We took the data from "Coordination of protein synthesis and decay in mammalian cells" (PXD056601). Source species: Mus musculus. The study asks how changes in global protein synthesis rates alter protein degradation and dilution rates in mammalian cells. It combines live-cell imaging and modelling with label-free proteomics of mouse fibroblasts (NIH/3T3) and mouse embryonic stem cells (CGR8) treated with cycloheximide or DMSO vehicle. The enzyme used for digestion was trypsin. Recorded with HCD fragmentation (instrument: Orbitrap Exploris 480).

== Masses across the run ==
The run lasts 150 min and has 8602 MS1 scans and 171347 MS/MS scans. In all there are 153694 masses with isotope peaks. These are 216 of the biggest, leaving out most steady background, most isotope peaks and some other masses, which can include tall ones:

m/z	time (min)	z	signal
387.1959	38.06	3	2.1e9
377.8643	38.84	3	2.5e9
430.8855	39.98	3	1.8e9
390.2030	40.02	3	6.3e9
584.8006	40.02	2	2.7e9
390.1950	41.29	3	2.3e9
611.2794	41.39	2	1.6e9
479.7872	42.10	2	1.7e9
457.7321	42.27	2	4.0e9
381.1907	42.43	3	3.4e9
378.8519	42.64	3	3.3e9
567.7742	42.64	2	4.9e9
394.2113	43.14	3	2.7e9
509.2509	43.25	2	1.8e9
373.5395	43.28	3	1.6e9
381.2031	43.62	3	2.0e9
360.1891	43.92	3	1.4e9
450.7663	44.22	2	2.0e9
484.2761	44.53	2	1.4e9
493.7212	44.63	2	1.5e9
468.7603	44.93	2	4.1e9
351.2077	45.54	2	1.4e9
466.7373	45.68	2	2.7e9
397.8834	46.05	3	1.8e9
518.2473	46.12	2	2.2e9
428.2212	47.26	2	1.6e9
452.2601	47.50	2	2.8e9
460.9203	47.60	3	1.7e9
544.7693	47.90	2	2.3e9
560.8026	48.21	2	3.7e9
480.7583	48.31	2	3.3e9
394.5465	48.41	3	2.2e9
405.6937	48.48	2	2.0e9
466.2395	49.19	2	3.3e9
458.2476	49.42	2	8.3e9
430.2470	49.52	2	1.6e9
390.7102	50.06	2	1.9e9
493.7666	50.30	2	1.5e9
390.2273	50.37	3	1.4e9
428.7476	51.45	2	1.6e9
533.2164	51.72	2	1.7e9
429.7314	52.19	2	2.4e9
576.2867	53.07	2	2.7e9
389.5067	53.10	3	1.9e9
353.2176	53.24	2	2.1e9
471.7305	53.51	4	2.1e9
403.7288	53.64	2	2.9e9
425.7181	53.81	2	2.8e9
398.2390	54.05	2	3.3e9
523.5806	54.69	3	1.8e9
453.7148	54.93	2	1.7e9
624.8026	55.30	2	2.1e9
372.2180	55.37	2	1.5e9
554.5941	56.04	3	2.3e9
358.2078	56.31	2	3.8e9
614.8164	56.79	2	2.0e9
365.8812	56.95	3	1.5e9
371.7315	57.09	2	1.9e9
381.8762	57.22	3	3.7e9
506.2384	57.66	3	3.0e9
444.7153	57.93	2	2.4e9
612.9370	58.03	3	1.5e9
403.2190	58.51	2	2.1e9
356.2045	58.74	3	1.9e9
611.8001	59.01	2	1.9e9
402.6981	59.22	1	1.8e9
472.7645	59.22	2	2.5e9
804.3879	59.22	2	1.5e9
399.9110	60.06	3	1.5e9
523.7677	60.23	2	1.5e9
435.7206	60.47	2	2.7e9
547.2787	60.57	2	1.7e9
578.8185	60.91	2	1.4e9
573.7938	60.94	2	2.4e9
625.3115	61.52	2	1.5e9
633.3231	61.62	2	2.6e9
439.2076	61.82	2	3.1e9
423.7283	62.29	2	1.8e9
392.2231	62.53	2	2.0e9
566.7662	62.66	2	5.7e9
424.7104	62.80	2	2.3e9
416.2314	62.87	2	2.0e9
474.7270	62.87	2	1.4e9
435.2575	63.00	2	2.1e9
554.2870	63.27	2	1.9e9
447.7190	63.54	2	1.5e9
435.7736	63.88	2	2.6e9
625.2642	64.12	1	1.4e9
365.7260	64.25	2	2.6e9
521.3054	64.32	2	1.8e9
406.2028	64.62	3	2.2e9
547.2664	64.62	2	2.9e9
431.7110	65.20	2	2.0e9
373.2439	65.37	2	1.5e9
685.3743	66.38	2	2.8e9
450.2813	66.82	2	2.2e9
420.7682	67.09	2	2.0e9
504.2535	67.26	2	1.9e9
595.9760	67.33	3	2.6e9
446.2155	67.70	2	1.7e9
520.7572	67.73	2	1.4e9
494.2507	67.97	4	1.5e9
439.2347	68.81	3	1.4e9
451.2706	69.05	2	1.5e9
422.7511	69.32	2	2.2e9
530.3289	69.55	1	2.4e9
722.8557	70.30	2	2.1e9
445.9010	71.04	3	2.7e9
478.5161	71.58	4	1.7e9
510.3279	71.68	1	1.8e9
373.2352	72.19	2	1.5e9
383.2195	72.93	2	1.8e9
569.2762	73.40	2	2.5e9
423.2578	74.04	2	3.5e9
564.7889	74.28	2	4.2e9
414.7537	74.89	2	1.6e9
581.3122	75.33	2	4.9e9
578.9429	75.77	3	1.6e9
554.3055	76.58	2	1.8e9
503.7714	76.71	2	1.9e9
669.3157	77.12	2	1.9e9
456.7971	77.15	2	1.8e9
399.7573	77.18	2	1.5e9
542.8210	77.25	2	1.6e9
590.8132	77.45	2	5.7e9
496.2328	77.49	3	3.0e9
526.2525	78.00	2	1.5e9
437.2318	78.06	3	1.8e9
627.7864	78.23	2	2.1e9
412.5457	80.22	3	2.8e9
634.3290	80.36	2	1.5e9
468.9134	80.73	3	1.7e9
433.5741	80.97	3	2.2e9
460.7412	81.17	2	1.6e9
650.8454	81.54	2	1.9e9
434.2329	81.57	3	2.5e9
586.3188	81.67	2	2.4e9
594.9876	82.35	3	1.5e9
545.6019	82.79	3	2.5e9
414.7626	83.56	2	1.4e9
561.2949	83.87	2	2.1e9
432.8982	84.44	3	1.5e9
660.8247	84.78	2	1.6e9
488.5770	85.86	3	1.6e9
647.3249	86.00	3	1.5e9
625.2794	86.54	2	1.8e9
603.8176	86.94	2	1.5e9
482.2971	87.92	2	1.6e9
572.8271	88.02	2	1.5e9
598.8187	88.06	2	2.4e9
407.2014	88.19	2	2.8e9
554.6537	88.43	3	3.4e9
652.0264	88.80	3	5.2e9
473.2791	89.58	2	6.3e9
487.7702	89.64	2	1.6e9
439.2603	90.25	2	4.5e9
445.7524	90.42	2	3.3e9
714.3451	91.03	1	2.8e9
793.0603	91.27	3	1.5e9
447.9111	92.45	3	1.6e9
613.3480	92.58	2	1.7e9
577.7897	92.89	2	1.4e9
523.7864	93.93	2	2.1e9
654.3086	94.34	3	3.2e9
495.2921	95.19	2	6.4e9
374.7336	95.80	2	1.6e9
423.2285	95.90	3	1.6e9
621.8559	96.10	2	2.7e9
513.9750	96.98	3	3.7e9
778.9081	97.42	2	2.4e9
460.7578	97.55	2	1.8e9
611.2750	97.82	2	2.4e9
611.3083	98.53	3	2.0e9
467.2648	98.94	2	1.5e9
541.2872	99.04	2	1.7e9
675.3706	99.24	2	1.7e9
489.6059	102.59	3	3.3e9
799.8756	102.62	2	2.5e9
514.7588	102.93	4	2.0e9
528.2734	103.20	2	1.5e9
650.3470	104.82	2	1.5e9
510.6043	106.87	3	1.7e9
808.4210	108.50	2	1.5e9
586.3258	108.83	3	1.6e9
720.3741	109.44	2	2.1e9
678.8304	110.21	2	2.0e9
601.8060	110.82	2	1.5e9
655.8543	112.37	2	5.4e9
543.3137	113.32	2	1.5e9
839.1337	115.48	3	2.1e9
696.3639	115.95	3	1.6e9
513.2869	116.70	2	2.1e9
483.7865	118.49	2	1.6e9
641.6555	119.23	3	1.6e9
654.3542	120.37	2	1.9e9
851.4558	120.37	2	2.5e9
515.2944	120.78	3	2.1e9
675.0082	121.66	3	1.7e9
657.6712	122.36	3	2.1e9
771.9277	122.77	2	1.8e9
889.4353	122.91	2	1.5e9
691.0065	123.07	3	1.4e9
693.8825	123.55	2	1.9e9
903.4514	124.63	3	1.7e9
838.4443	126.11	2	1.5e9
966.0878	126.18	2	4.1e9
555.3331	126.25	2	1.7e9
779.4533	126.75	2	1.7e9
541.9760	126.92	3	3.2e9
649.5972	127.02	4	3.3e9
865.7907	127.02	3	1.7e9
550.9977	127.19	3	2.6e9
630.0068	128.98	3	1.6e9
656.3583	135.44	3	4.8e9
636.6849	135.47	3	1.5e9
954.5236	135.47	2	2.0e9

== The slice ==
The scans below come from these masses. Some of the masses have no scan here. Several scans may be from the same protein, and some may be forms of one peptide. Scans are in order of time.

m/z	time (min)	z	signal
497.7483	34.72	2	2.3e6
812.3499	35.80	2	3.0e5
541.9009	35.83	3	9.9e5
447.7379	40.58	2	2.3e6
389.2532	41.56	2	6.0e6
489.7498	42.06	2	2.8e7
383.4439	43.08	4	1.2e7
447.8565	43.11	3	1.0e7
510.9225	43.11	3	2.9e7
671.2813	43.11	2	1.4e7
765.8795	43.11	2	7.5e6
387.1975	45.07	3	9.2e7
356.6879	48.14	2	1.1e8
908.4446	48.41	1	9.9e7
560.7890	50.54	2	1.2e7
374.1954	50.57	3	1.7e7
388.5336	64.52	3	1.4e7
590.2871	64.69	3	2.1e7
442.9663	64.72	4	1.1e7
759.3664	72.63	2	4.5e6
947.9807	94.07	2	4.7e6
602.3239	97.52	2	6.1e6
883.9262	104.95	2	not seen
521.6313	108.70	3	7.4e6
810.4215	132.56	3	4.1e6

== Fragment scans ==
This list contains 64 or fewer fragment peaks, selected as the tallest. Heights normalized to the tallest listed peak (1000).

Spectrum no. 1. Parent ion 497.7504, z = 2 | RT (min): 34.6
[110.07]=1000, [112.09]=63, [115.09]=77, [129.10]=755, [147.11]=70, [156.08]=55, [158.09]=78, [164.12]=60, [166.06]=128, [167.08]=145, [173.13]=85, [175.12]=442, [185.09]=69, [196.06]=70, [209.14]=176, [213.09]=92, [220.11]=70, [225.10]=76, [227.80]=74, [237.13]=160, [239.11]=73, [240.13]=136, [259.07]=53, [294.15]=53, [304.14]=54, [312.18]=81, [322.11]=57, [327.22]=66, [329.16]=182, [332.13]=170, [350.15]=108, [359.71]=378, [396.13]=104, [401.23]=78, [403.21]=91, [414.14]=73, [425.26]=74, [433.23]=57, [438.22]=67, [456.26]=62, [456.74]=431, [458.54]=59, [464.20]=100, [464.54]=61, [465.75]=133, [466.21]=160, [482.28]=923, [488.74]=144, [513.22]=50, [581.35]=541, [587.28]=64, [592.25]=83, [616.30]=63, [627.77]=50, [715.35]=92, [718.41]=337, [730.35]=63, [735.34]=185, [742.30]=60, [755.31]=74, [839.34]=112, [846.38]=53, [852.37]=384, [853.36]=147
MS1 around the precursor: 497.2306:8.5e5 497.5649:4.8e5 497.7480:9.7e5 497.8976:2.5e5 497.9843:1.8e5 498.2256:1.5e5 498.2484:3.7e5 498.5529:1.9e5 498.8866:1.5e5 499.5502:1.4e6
Peptide matches: {"EM[+15.9949]HVGHLR": "90%"}
Protein: Arginine--tRNA ligase, cytoplasmic (Rars1, Q9D0I9)
Marked peaks: immonium H (110.07); immonium R-NH3 (112.09); y1-NH3+ (158.09); y1+ (175.12); internal-HV-CO (209.14); b2-CH4SO+ (213.09); internal-HV (237.13); b2-H2O+ (259.07); internal-HVG (294.15); b3-CH4SO+ (350.15); y6++ (359.71); b3-H2O+ (396.13); y7-CH4SO++ (401.23); b3+ (414.14); y3+ (425.26); y7++ (433.23); p-CH4SO++ (465.75); y4+ (482.28); p-H2O++ (488.74); y5+ (581.35); y6+ (718.41)

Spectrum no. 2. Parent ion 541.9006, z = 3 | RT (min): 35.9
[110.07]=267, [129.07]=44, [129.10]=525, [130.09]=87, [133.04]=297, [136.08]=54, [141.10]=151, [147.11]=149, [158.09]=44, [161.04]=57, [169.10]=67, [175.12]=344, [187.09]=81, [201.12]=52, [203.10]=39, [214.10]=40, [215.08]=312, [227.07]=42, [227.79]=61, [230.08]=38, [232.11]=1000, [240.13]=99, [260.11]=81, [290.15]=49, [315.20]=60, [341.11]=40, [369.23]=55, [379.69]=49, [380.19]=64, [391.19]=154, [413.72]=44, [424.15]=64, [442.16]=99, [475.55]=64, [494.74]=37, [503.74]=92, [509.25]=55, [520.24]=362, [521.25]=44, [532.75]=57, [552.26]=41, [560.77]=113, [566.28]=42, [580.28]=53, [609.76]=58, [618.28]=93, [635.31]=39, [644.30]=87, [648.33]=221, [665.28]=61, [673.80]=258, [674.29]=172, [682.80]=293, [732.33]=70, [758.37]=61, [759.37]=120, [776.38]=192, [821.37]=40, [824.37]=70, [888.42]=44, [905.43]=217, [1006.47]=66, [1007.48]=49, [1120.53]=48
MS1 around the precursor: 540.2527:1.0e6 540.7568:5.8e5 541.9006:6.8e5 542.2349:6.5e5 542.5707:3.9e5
Peptide matches: {"C[+57.0215]VEDNTEQKETDR": "99%"}
Protein: L-seryl-tRNA(Sec) kinase (Pstk, Q8BP74)
Marked peaks: a1+ (133.04); y1-NH3+ (158.09); y1+ (175.12); internal-DN (230.08); a2+ (232.11); b2+ (260.11); y2+ (290.15); y6-H2O++ (379.69); y6-NH3++ (380.19); y3+ (391.19); y8-H2O++ (494.74); y8++ (503.74); y4+ (520.24); y9++ (560.77); y10-NH3++ (609.76); y10++ (618.28); y5+ (648.33); y11-H2O++ (673.80); y11-NH3++ (674.29); y11++ (682.80); y12++ (732.33); y6-H2O+ (758.37); y6-NH3+ (759.37); y6+ (776.38); y7+ (905.43); y9+ (1120.53)

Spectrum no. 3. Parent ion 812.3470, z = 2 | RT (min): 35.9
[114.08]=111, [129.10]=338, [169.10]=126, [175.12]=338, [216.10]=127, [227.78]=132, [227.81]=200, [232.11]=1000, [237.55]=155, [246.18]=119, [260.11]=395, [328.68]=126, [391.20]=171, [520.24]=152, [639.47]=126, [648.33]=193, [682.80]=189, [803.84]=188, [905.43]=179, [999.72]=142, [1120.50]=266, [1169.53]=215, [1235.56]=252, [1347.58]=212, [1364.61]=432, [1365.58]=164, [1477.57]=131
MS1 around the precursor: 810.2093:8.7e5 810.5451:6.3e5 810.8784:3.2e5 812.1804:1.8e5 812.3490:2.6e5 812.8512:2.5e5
Same neutral mass as scan 2, in a different charge state and at about the same time. Shared peaks include scan 2's b2+, y1+, y3+, y4+, y5+, y7+ and y11++.
Peptide matches: {"C[+57.0215]VEDNTEQKETDR": "99%"}
Protein: L-seryl-tRNA(Sec) kinase (Pstk, Q8BP74)
Marked peaks: y1+ (175.12); internal-NT (216.10); a2+ (232.11); b2+ (260.11); y3+ (391.20); y4+ (520.24); y5+ (648.33); y11++ (682.80); p-NH3++ (803.84); y7+ (905.43); y10+ (1235.56); y11-NH3+ (1347.58); y11+ (1364.61)

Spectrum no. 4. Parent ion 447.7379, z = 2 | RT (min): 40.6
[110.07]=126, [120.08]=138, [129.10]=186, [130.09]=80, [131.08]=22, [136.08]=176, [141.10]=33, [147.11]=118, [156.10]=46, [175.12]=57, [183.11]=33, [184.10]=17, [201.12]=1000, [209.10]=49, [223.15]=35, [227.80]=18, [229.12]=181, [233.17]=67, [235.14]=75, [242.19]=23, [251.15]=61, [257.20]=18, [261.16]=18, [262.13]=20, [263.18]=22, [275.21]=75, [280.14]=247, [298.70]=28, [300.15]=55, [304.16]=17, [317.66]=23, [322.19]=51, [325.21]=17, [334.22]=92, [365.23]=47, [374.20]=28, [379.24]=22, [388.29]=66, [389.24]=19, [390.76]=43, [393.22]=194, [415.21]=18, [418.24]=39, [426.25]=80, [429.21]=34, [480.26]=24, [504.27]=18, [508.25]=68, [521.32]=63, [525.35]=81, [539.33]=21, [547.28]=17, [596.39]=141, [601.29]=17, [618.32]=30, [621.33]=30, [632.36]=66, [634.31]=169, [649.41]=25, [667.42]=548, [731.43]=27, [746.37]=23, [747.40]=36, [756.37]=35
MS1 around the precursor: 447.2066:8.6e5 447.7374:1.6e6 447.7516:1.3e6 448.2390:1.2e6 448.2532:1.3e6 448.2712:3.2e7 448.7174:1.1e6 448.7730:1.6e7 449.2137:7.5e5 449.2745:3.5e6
Peptide matches: {"FLSEKDR": "45%"}
Marked peaks: immonium F (120.08); y1+ (175.12); a2+ (233.17); b2+ (261.16); y5++ (317.66); y6++ (374.20); y3+ (418.24); y4+ (547.28); y5+ (634.31); y6+ (747.40)
Likely co-fragmented peptide: DIAAHIKK/2 at m/z 448.27, with y1+ (147.11); b2+ (229.12); y2+ (275.21); b3+ (300.15); y3+ (388.29); b5+ (508.25); y4+ (525.35); y5+ (596.39); b6+ (621.33); y6+ (667.42)

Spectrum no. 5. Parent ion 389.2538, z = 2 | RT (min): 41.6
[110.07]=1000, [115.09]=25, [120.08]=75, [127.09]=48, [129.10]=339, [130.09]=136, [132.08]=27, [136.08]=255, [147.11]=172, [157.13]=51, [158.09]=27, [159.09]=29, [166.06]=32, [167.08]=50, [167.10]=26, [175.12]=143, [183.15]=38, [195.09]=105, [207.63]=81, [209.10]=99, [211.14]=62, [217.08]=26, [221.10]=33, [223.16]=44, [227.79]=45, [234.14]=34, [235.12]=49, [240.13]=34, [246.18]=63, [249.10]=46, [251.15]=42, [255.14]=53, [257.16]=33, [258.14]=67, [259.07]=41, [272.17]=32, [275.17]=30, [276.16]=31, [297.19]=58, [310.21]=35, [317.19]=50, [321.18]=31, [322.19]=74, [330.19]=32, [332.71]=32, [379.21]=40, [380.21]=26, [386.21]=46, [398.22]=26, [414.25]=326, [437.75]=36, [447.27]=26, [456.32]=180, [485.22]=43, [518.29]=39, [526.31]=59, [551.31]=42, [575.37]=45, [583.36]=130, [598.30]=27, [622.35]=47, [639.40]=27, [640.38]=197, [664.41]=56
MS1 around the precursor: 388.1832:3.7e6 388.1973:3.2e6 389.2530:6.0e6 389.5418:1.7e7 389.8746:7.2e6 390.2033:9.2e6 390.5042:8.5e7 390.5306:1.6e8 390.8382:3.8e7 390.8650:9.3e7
Peptide matches: {"IAHPIVK": "99%"}
Protein: Protein FAM76B (Fam76b, Q80XP8)
Marked peaks: immonium H (110.07); y1-H2O+ (129.10); y1-NH3+ (130.09); y1+ (147.11); a2+ (157.13); y2+ (246.18); y5++ (297.19); internal-PIV (310.21); b3+ (322.19); y6++ (332.71); internal-HPIV (447.27); y4+ (456.32); y6+ (664.41)

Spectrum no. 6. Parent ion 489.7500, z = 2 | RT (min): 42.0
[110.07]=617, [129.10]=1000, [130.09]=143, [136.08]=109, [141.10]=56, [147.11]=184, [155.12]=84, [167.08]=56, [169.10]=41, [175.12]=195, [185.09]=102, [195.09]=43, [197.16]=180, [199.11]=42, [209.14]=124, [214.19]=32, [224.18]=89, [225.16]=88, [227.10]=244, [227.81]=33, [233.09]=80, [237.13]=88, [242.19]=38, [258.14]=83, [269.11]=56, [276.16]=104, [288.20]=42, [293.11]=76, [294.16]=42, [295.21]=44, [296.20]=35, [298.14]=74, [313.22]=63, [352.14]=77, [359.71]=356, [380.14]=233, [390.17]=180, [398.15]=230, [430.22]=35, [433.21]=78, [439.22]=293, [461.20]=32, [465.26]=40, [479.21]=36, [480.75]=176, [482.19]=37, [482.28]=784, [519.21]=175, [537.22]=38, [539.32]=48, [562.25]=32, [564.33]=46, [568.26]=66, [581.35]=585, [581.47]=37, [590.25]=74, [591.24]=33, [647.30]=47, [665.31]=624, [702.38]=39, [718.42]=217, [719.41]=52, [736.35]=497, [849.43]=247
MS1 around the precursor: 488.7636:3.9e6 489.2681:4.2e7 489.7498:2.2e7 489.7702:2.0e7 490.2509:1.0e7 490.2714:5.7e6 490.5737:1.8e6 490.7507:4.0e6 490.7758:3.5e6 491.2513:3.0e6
Relative to scan 1, the neutral mass is about 16.00 Da lighter. Recurring here: scan 1's y1+, y4+, y5+ and y6++. Shifted by that mass: scan 1's b3+ to 398.15.
Peptide matches: {"EMHVGHLR": "99%"}
Protein: Arginine--tRNA ligase, cytoplasmic (Rars1, Q9D0I9)
Marked peaks: immonium H (110.07); y1+ (175.12); a2+ (233.09); y2+ (288.20); internal-HVG (294.16); y6++ (359.71); b3-H2O+ (380.14); b3+ (398.15); y4-NH3+ (465.26); b4-H2O+ (479.21); p-H2O++ (480.75); y4+ (482.28); y5-NH3+ (564.33); y5+ (581.35)

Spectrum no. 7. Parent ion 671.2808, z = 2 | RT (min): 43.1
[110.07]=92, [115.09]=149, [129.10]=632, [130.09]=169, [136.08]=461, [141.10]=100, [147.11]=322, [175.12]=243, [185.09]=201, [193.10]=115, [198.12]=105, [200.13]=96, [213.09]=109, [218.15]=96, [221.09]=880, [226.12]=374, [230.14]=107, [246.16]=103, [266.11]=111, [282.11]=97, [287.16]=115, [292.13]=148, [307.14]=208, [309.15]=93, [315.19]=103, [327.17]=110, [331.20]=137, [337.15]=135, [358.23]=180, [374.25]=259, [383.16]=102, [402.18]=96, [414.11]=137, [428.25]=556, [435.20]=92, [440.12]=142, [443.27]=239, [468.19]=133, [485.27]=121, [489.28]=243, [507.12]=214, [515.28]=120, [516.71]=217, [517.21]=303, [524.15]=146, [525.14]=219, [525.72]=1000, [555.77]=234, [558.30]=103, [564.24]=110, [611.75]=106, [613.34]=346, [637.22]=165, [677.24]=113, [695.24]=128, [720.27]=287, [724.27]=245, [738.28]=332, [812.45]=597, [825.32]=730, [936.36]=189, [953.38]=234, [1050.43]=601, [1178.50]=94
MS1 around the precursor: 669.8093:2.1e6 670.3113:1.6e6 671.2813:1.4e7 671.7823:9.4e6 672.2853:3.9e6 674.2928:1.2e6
Peptide matches: {"YGAPQTC[+57.0215]EQC[+57.0215]K": "99%"}
Protein: Protein FAM76B (Fam76b, Q80XP8)
Marked peaks: y1-H2O+ (129.10); y1-NH3+ (130.09); immonium Y (136.08); y1+ (147.11); a2+ (193.10); internal-PQ-CO (198.12); b2+ (221.09); internal-PQ (226.12); b3+ (292.13); y2+ (307.14); internal-PQT-H2O (309.15); internal-PQT (327.17); y3+ (435.20); y7-H2O++ (468.19); y8-H2O++ (516.71); y8-NH3++ (517.21); y8++ (525.72); y4+ (564.24); y5+ (724.27); y6+ (825.32); y7-NH3+ (936.36); y7+ (953.38); y8+ (1050.43); y10+ (1178.50)

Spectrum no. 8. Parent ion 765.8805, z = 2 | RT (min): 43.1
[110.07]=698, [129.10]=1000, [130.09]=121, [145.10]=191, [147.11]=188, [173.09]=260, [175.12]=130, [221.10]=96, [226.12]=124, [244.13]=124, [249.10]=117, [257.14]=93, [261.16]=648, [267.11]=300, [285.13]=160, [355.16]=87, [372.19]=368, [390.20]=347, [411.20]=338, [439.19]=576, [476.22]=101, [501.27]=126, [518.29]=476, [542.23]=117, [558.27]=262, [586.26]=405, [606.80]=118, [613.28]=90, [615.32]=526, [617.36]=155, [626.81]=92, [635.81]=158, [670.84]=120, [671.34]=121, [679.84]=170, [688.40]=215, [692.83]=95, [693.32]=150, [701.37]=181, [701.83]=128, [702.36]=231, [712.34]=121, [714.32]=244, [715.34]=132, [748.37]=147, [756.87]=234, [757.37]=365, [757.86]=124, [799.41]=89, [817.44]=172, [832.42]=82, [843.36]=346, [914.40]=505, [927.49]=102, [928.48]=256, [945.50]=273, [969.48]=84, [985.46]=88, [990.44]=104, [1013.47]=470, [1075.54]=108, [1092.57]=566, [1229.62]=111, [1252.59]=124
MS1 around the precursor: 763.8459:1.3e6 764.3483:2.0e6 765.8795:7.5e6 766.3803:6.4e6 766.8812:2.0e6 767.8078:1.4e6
Peptide matches: {"TAEHFQEAVKENK": "99%"}
Protein: 45 kDa calcium-binding protein (Sdf4, Q61112)
Marked peaks: immonium H (110.07); y1-H2O+ (129.10); y1-NH3+ (130.09); a2+ (145.10); y1+ (147.11); b2+ (173.09); y2-NH3+ (244.13); internal-EH-H2O (249.10); internal-HF-CO (257.14); y2+ (261.16); internal-EH (267.11); internal-HF (285.13); y3-H2O+ (372.19); y3+ (390.20); a4+ (411.20); b4+ (439.19); y4-NH3+ (501.27); y4+ (518.29); internal-EHFQ (542.23); a5+ (558.27); b5+ (586.26); y10-NH3++ (606.80); y10++ (615.32); y5+ (617.36); b11-H2O++ (626.81); b11++ (635.81); y11-H2O++ (670.84); y11-H2O++ iso1 (671.34); y11++ (679.84); y6+ (688.40); b12++ (692.83); b6+ (714.32); p-H2O++ (756.87); p-NH3++ (757.37); y7+ (817.44); b7+ (843.36); b8+ (914.40); y8-H2O+ (927.49); y8-NH3+ (928.48); y8+ (945.50); b9+ (1013.47); y9-NH3+ (1075.54); y9+ (1092.57); y10+ (1229.62); b11-H2O+ (1252.59)

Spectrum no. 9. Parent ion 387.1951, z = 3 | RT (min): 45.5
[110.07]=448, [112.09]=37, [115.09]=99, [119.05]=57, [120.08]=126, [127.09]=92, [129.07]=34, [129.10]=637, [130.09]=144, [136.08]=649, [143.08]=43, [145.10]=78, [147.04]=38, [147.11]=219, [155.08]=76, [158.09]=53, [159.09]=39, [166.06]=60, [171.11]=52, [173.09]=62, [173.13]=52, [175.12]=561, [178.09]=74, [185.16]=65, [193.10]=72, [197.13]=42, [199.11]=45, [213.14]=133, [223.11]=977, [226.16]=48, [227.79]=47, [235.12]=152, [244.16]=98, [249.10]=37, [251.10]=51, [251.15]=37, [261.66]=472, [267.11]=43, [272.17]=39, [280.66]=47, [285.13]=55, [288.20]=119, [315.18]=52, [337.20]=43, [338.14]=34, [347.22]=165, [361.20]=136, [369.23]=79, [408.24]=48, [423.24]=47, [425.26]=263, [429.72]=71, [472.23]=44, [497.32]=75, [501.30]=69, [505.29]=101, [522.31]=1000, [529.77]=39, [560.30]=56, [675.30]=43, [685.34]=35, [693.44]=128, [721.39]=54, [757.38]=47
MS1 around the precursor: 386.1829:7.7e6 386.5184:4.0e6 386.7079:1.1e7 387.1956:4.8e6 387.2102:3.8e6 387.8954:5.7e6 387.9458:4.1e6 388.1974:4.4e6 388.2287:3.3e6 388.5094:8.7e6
Against scan 8, the neutral mass is about 371.18 Da lighter. The peaks in common include scan 8's b2+ and y1+. Shifted by that mass, divided by the ion's charge: that scan's y9+ to 721.39 (y6+ here), y10++ to 429.72 (y7++ here).
Peptide matches: {"TAEHFQEAVK": "98%"}
Protein: 45 kDa calcium-binding protein (Sdf4, Q61112)
Marked peaks: immonium H (110.07); immonium F (120.08); y1-H2O+ (129.10); y1-NH3+ (130.09); a2+ (145.10); y1+ (147.11); b2-H2O+ (155.08); b2+ (173.09); y6++ (361.20); y7++ (429.72); y9++ (529.77); y6+ (721.39)

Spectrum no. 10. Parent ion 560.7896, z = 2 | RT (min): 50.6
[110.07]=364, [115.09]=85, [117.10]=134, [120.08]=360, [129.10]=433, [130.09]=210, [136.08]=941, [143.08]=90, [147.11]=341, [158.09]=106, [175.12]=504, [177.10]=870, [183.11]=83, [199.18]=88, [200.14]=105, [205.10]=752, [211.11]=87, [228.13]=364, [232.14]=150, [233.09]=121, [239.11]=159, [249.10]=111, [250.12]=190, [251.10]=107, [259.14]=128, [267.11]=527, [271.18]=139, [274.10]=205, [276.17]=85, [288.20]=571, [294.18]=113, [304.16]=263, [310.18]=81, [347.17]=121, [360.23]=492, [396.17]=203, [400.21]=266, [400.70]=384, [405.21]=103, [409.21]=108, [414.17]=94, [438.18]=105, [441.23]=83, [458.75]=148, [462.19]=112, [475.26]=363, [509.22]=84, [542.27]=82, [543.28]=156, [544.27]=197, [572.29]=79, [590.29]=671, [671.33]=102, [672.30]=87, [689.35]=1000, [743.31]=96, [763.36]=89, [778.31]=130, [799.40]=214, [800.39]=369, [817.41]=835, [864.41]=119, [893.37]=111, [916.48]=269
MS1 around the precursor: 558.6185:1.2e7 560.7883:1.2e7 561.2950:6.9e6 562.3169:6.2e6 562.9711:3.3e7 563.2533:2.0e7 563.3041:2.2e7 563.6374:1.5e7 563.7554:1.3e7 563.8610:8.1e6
Peptide matches: {"GFVQVDDGRK": "99%"}
Protein: Arginine--tRNA ligase, cytoplasmic (Rars1, Q9D0I9)
Marked peaks: immonium F (120.08); y1-H2O+ (129.10); y1-NH3+ (130.09); y1+ (147.11); a2+ (177.10); internal-VQ-CO (200.14); b2+ (205.10); internal-VQ (228.13); a3+ (276.17); b3+ (304.16); y3+ (360.23); y7-H2O++ (400.21); y7-NH3++ (400.70); y7++ (409.21); y8++ (458.75); y4+ (475.26); y5+ (590.29); y6+ (689.35); y7-H2O+ (799.40); y7-NH3+ (800.39); y7+ (817.41); y8+ (916.48)

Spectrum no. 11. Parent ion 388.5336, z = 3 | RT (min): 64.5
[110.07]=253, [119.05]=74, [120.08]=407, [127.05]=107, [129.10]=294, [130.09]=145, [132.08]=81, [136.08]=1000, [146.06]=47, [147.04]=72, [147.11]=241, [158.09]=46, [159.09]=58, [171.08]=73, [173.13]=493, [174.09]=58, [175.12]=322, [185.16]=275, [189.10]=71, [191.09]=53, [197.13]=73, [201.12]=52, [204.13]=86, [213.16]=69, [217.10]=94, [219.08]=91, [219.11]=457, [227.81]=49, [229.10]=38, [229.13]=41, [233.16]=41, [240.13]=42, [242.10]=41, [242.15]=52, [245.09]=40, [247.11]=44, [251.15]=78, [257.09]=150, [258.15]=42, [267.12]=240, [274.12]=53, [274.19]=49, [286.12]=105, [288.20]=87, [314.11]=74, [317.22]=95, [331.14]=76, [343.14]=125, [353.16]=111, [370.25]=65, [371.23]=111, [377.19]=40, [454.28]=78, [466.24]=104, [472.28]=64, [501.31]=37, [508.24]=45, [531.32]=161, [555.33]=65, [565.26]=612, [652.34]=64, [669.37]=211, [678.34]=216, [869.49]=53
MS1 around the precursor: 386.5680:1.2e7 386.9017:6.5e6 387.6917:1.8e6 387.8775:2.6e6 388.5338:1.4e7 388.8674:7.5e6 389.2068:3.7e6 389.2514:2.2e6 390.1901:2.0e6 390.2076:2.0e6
Peptide matches: {"YMSINTHLGK": "99%"}
Protein: Casein kinase I isoform gamma-2 (Csnk1g2, Q8BVP5) (or a close relative)
Marked peaks: immonium H (110.07); y1-H2O+ (129.10); y1-NH3+ (130.09); immonium Y (136.08); y1+ (147.11); y2+ (204.13); a2+ (267.12); y3+ (317.22); internal-NTH (353.16); y4+ (454.28); internal-INTH (466.24); y5+ (555.33); y6-NH3+ (652.34); y6+ (669.37); y8+ (869.49)

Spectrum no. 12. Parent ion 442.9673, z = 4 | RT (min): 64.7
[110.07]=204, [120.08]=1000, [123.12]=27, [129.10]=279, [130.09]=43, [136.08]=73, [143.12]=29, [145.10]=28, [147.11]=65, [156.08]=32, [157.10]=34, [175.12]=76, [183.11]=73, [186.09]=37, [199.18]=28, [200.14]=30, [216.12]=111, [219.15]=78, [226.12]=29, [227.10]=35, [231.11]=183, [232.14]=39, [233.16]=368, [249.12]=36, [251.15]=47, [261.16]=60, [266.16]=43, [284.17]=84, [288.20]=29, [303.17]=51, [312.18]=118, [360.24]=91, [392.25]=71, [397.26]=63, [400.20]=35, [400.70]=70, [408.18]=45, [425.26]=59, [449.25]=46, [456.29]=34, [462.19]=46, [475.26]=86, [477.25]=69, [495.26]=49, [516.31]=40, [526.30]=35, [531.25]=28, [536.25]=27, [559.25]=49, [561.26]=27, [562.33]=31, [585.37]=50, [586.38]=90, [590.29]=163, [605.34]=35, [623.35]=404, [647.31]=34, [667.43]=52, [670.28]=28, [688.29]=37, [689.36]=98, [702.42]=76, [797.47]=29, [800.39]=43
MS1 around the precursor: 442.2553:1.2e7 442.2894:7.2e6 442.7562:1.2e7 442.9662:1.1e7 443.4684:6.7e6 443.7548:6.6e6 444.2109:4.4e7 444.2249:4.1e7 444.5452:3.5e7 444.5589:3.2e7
Compared with scan 10, the neutral mass is about 648.28 Da heavier. The peaks in common include that scan's y1+, y3+, y4+, y5+ and y6+.
Peptide matches: {"EFEDKGFVQVDDGRK": "90%"}
Protein: Arginine--tRNA ligase, cytoplasmic (Rars1, Q9D0I9)
Marked peaks: immonium F (120.08); y1-H2O+ (129.10); y1-NH3+ (130.09); y1+ (147.11); a2+ (249.12); y3+ (360.24); y7-NH3++ (400.70); y4+ (475.26); y5+ (590.29); b6-H2O+ (688.29); y6+ (689.36); y7-NH3+ (800.39)

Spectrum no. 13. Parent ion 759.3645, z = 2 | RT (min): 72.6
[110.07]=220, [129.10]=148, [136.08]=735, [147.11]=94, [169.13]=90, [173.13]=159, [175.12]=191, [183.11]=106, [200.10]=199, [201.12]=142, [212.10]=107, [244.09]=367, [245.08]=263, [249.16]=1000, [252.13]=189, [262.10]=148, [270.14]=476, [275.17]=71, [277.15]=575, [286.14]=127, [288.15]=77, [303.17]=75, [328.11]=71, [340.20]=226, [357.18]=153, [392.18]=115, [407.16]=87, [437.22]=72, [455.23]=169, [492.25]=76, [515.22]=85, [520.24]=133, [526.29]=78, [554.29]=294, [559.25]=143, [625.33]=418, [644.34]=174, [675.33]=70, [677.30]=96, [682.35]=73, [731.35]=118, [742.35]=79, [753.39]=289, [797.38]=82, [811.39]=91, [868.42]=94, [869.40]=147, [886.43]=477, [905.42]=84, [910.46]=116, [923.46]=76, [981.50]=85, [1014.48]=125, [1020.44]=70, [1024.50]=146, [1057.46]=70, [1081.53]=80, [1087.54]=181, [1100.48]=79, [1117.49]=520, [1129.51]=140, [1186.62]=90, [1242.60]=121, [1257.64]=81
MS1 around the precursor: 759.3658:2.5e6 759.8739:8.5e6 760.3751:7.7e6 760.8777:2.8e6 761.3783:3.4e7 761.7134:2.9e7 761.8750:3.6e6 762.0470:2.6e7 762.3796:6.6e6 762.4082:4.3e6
Peptide matches: {"ISSIPDDLC[+57.0215]QNQK": "99%"}
Protein: Leucine-rich repeat-containing G-protein coupled receptor 4 (Lgr4, A2ARI4)
Marked peaks: y1-H2O+ (129.10); y1+ (147.11); a2+ (173.13); b2-H2O+ (183.11); b2+ (201.12); b3-H2O+ (270.14); y2+ (275.17); b3+ (288.15); y9++ (559.25); y5+ (677.30); y7+ (905.42); y8+ (1020.44); y9-NH3+ (1100.48); y9+ (1117.49); b10+ (1129.51)

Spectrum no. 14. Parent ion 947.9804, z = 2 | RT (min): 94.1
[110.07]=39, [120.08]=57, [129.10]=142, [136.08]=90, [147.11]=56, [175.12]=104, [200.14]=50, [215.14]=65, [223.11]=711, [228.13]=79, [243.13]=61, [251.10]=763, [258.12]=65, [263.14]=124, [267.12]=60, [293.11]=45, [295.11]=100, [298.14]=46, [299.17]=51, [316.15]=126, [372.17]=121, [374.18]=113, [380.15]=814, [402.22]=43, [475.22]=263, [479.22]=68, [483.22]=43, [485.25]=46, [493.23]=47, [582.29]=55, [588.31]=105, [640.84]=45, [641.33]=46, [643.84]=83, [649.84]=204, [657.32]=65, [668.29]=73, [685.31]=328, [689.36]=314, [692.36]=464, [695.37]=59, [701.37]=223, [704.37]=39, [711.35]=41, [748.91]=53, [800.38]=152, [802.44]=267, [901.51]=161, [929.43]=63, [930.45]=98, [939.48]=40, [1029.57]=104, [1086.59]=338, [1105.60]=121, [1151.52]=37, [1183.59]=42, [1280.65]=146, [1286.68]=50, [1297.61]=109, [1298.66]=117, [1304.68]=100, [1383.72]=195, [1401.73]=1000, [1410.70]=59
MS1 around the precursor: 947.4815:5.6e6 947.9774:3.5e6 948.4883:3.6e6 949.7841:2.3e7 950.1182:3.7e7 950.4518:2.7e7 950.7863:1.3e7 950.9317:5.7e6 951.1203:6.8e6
Peptide matches: {"AWNLIC[+57.0215]DVSREEFKK": "90%"}
Protein: Arginine--tRNA ligase, cytoplasmic (Rars1, Q9D0I9)
Marked peaks: immonium F (120.08); y1-H2O+ (129.10); y1+ (147.11); b2+ (258.12); b3+ (372.17); b4+ (485.25); y10+ (1297.61); y11+ (1410.70)

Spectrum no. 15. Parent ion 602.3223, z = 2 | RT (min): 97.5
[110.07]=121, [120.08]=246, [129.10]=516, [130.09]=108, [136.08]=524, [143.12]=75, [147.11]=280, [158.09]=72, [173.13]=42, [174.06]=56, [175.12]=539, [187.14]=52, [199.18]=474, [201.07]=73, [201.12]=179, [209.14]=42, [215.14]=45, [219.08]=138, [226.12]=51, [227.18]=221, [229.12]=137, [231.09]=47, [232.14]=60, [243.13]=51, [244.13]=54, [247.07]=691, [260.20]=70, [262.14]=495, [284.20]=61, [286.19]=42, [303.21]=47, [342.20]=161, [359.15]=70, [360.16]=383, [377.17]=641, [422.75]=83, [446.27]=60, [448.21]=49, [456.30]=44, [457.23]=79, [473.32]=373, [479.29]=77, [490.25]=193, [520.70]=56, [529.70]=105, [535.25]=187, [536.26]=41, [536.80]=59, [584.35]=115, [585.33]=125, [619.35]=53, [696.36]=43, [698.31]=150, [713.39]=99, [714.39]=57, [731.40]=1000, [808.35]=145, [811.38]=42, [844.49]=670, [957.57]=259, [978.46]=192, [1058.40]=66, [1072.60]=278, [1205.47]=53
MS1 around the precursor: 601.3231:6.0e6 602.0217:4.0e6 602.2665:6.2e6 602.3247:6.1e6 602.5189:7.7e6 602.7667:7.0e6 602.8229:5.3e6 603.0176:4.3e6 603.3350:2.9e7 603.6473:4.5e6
Peptide matches: {"MDLLEEGLKR": "99%"}
Protein: Arginine--tRNA ligase, cytoplasmic (Rars1, Q9D0I9)
Marked peaks: y1-NH3+ (158.09); y1+ (175.12); internal-LL-CO (199.18); internal-DL-CO (201.12); internal-LE-CO (215.14); a2+ (219.08); internal-LL (227.18); internal-DL (229.12); internal-LE (243.13); b2+ (247.07); y2-NH3+ (286.19); y2+ (303.21); internal-DLL (342.20); b3+ (360.16); y7++ (422.75); y4+ (473.32); y8++ (479.29); y9++ (536.80); y5-H2O+ (584.35); y5-NH3+ (585.33); y6-H2O+ (713.39); y6+ (731.40); y7+ (844.49); y8+ (957.57); y9+ (1072.60)

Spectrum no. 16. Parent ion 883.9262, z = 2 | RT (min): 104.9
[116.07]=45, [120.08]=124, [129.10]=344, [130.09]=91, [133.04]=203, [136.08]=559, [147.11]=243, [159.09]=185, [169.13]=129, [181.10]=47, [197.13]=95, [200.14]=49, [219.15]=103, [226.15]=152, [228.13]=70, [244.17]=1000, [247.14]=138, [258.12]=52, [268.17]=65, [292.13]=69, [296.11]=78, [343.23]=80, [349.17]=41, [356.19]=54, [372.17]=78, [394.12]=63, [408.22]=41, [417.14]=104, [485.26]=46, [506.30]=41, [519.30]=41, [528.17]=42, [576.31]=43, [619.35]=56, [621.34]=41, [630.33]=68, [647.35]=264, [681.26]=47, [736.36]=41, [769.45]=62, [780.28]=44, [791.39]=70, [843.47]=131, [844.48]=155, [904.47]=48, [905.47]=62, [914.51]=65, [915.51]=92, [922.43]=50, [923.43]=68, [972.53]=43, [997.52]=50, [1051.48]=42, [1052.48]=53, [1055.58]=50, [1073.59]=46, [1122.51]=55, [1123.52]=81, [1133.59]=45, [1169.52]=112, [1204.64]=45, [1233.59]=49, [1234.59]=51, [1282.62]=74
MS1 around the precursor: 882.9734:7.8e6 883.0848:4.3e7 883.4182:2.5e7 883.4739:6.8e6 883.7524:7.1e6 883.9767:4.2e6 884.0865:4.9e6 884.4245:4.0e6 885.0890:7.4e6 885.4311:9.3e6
Compared with scan 14, the neutral mass is about 128.11 Da lighter. The peaks in common include that scan's b2+, b3+, b4+ and y1+. Shifted by that mass: scan 14's y10+ to 1169.52 (y9+ here).
Peptide matches: {"AWNLIC[+57.0215]DVSREEFK": "90%"}
Protein: Arginine--tRNA ligase, cytoplasmic (Rars1, Q9D0I9)
Marked peaks: immonium F (120.08); y1-H2O+ (129.10); y1-NH3+ (130.09); immonium C(cam) (133.04); y1+ (147.11); immonium W (159.09); b2+ (258.12); b3+ (372.17); b4+ (485.26); y9+ (1169.52); y10+ (1282.62)

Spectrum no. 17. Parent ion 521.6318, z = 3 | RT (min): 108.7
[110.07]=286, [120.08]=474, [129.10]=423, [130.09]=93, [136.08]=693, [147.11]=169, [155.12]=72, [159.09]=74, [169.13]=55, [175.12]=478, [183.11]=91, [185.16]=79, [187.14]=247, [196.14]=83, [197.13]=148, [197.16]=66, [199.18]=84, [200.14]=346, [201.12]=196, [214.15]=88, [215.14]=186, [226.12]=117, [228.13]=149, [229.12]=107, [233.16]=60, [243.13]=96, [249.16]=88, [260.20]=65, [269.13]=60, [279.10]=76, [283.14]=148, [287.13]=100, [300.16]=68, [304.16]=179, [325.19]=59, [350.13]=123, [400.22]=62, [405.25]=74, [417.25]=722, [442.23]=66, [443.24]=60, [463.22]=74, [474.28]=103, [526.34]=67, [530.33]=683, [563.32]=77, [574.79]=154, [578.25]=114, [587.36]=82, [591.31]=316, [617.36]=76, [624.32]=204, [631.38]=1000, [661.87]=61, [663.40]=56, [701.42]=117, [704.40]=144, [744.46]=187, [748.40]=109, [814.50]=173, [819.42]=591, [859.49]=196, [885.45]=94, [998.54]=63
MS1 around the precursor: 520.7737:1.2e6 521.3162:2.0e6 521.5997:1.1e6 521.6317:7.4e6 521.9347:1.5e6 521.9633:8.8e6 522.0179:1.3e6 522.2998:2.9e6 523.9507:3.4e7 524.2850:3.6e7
Peptide matches: {"KIYDALDITLIER": "99%"}
Protein: Arginine--tRNA ligase, cytoplasmic (Rars1, Q9D0I9)
Marked peaks: immonium Y (136.08); y1+ (175.12); internal-IT-CO (187.14); internal-IT-H2O (197.13); internal-LD-CO (201.12); internal-IT (215.14); internal-LD (229.12); internal-IE (243.13); internal-YD (279.10); y2-NH3+ (287.13); internal-DAL (300.16); y2+ (304.16); internal-YDA (350.13); y3-NH3+ (400.22); b3+ (405.25); y3+ (417.25); internal-IYDA (463.22); y4+ (530.33); a5+ (563.32); b5+ (591.31); y5+ (631.38); b6+ (704.40); y6+ (744.46); b7+ (819.42); y7+ (859.49)

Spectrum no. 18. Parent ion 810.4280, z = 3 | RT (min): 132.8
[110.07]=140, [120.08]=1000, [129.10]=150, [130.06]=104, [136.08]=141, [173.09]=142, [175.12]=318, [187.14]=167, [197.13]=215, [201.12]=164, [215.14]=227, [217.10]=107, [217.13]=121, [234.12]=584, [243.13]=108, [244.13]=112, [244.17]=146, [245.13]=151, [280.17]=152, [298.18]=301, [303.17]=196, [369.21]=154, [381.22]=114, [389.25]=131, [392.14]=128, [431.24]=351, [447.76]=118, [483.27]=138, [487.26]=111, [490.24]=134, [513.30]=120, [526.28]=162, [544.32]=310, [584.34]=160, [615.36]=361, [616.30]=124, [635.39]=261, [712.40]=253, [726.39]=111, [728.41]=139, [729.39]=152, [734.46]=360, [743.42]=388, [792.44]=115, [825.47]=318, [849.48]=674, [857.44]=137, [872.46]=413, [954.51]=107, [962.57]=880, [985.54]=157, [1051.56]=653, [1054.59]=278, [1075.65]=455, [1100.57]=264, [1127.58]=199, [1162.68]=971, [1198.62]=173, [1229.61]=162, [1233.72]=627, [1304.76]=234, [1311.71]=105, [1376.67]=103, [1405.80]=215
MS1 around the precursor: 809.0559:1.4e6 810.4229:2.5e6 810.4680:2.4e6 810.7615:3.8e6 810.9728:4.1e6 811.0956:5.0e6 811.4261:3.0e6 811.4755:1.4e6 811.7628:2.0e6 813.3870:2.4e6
Peptide matches: {"NFPFLEELQLAGNDLSFIHPK": "90%"}
Protein: Leucine-rich repeat-containing G-protein coupled receptor 4 (Lgr4, A2ARI4)
Marked peaks: immonium H (110.07); immonium F (120.08); y1-H2O+ (129.10); a2+ (234.12); y2+ (244.17); y3+ (381.22); y6+ (728.41); y10+ (1127.58); y11+ (1198.62); y12+ (1311.71)
Likely co-fragmented peptide: LTTAASLLDVFVLTR/2 at m/z 810.47, with y1+ (175.12); b2+ (215.14); y3+ (389.25); y5+ (635.39); y6+ (734.46); y7+ (849.48); y8+ (962.57); y9+ (1075.65); y10+ (1162.68); y11+ (1233.72); y12+ (1304.76); y13+ (1405.80)

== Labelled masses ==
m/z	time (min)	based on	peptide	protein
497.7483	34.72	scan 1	EM[+15.9949]HVGHLR	Rars1
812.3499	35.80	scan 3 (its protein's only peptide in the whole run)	C[+57.0215]VEDNTEQKETDR	Pstk (rests on one peptide)
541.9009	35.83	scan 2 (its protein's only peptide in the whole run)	C[+57.0215]VEDNTEQKETDR	Pstk (rests on one peptide)
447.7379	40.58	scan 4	FLSEKDR (only a guess)	-
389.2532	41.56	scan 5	IAHPIVK	Fam76b
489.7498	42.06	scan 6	EMHVGHLR	Rars1
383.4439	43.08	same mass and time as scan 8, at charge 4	TAEHFQEAVKENK	Sdf4
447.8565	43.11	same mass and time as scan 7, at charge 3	YGAPQTC[+57.0215]EQC[+57.0215]K	Fam76b
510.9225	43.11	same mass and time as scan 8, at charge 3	TAEHFQEAVKENK	Sdf4
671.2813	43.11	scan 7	YGAPQTC[+57.0215]EQC[+57.0215]K	Fam76b
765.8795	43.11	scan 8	TAEHFQEAVKENK	Sdf4
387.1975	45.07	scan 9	TAEHFQEAVK	Sdf4
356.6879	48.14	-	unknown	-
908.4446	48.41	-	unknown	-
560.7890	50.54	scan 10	GFVQVDDGRK	Rars1
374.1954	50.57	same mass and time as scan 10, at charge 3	GFVQVDDGRK	Rars1
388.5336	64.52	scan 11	YMSINTHLGK	Csnk1g2 (or a close relative)
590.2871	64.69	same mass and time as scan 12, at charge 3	EFEDKGFVQVDDGRK	Rars1
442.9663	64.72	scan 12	EFEDKGFVQVDDGRK	Rars1
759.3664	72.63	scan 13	ISSIPDDLC[+57.0215]QNQK	Lgr4
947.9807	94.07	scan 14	AWNLIC[+57.0215]DVSREEFKK	Rars1
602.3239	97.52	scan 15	MDLLEEGLKR	Rars1
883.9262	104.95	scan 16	AWNLIC[+57.0215]DVSREEFK	Rars1
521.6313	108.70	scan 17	KIYDALDITLIER	Rars1
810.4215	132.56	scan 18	NFPFLEELQLAGNDLSFIHPK	Lgr4

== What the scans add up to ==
- Scans 1, 6, 10, 12, 14, 15, 16 and 17: 7 peptides of Arginine--tRNA ligase, cytoplasmic (Rars1, Q9D0I9). These scans cover residues 206-213, 307-333, 348-362 and 463-472 of its 660 residues.
- Scans 5 and 7: 2 peptides of Protein FAM76B (Fam76b, Q80XP8). These scans cover residues 33-39 and 97-107 of its 339 residues.
- Scans 8 and 9: 2 peptides of 45 kDa calcium-binding protein (Sdf4, Q61112). These scans cover residues 130-142 of its 361 residues.
- Scans 13 and 18: 2 peptides of Leucine-rich repeat-containing G-protein coupled receptor 4 (Lgr4, A2ARI4). These scans cover residues 79-99 and 331-343 of its 951 residues.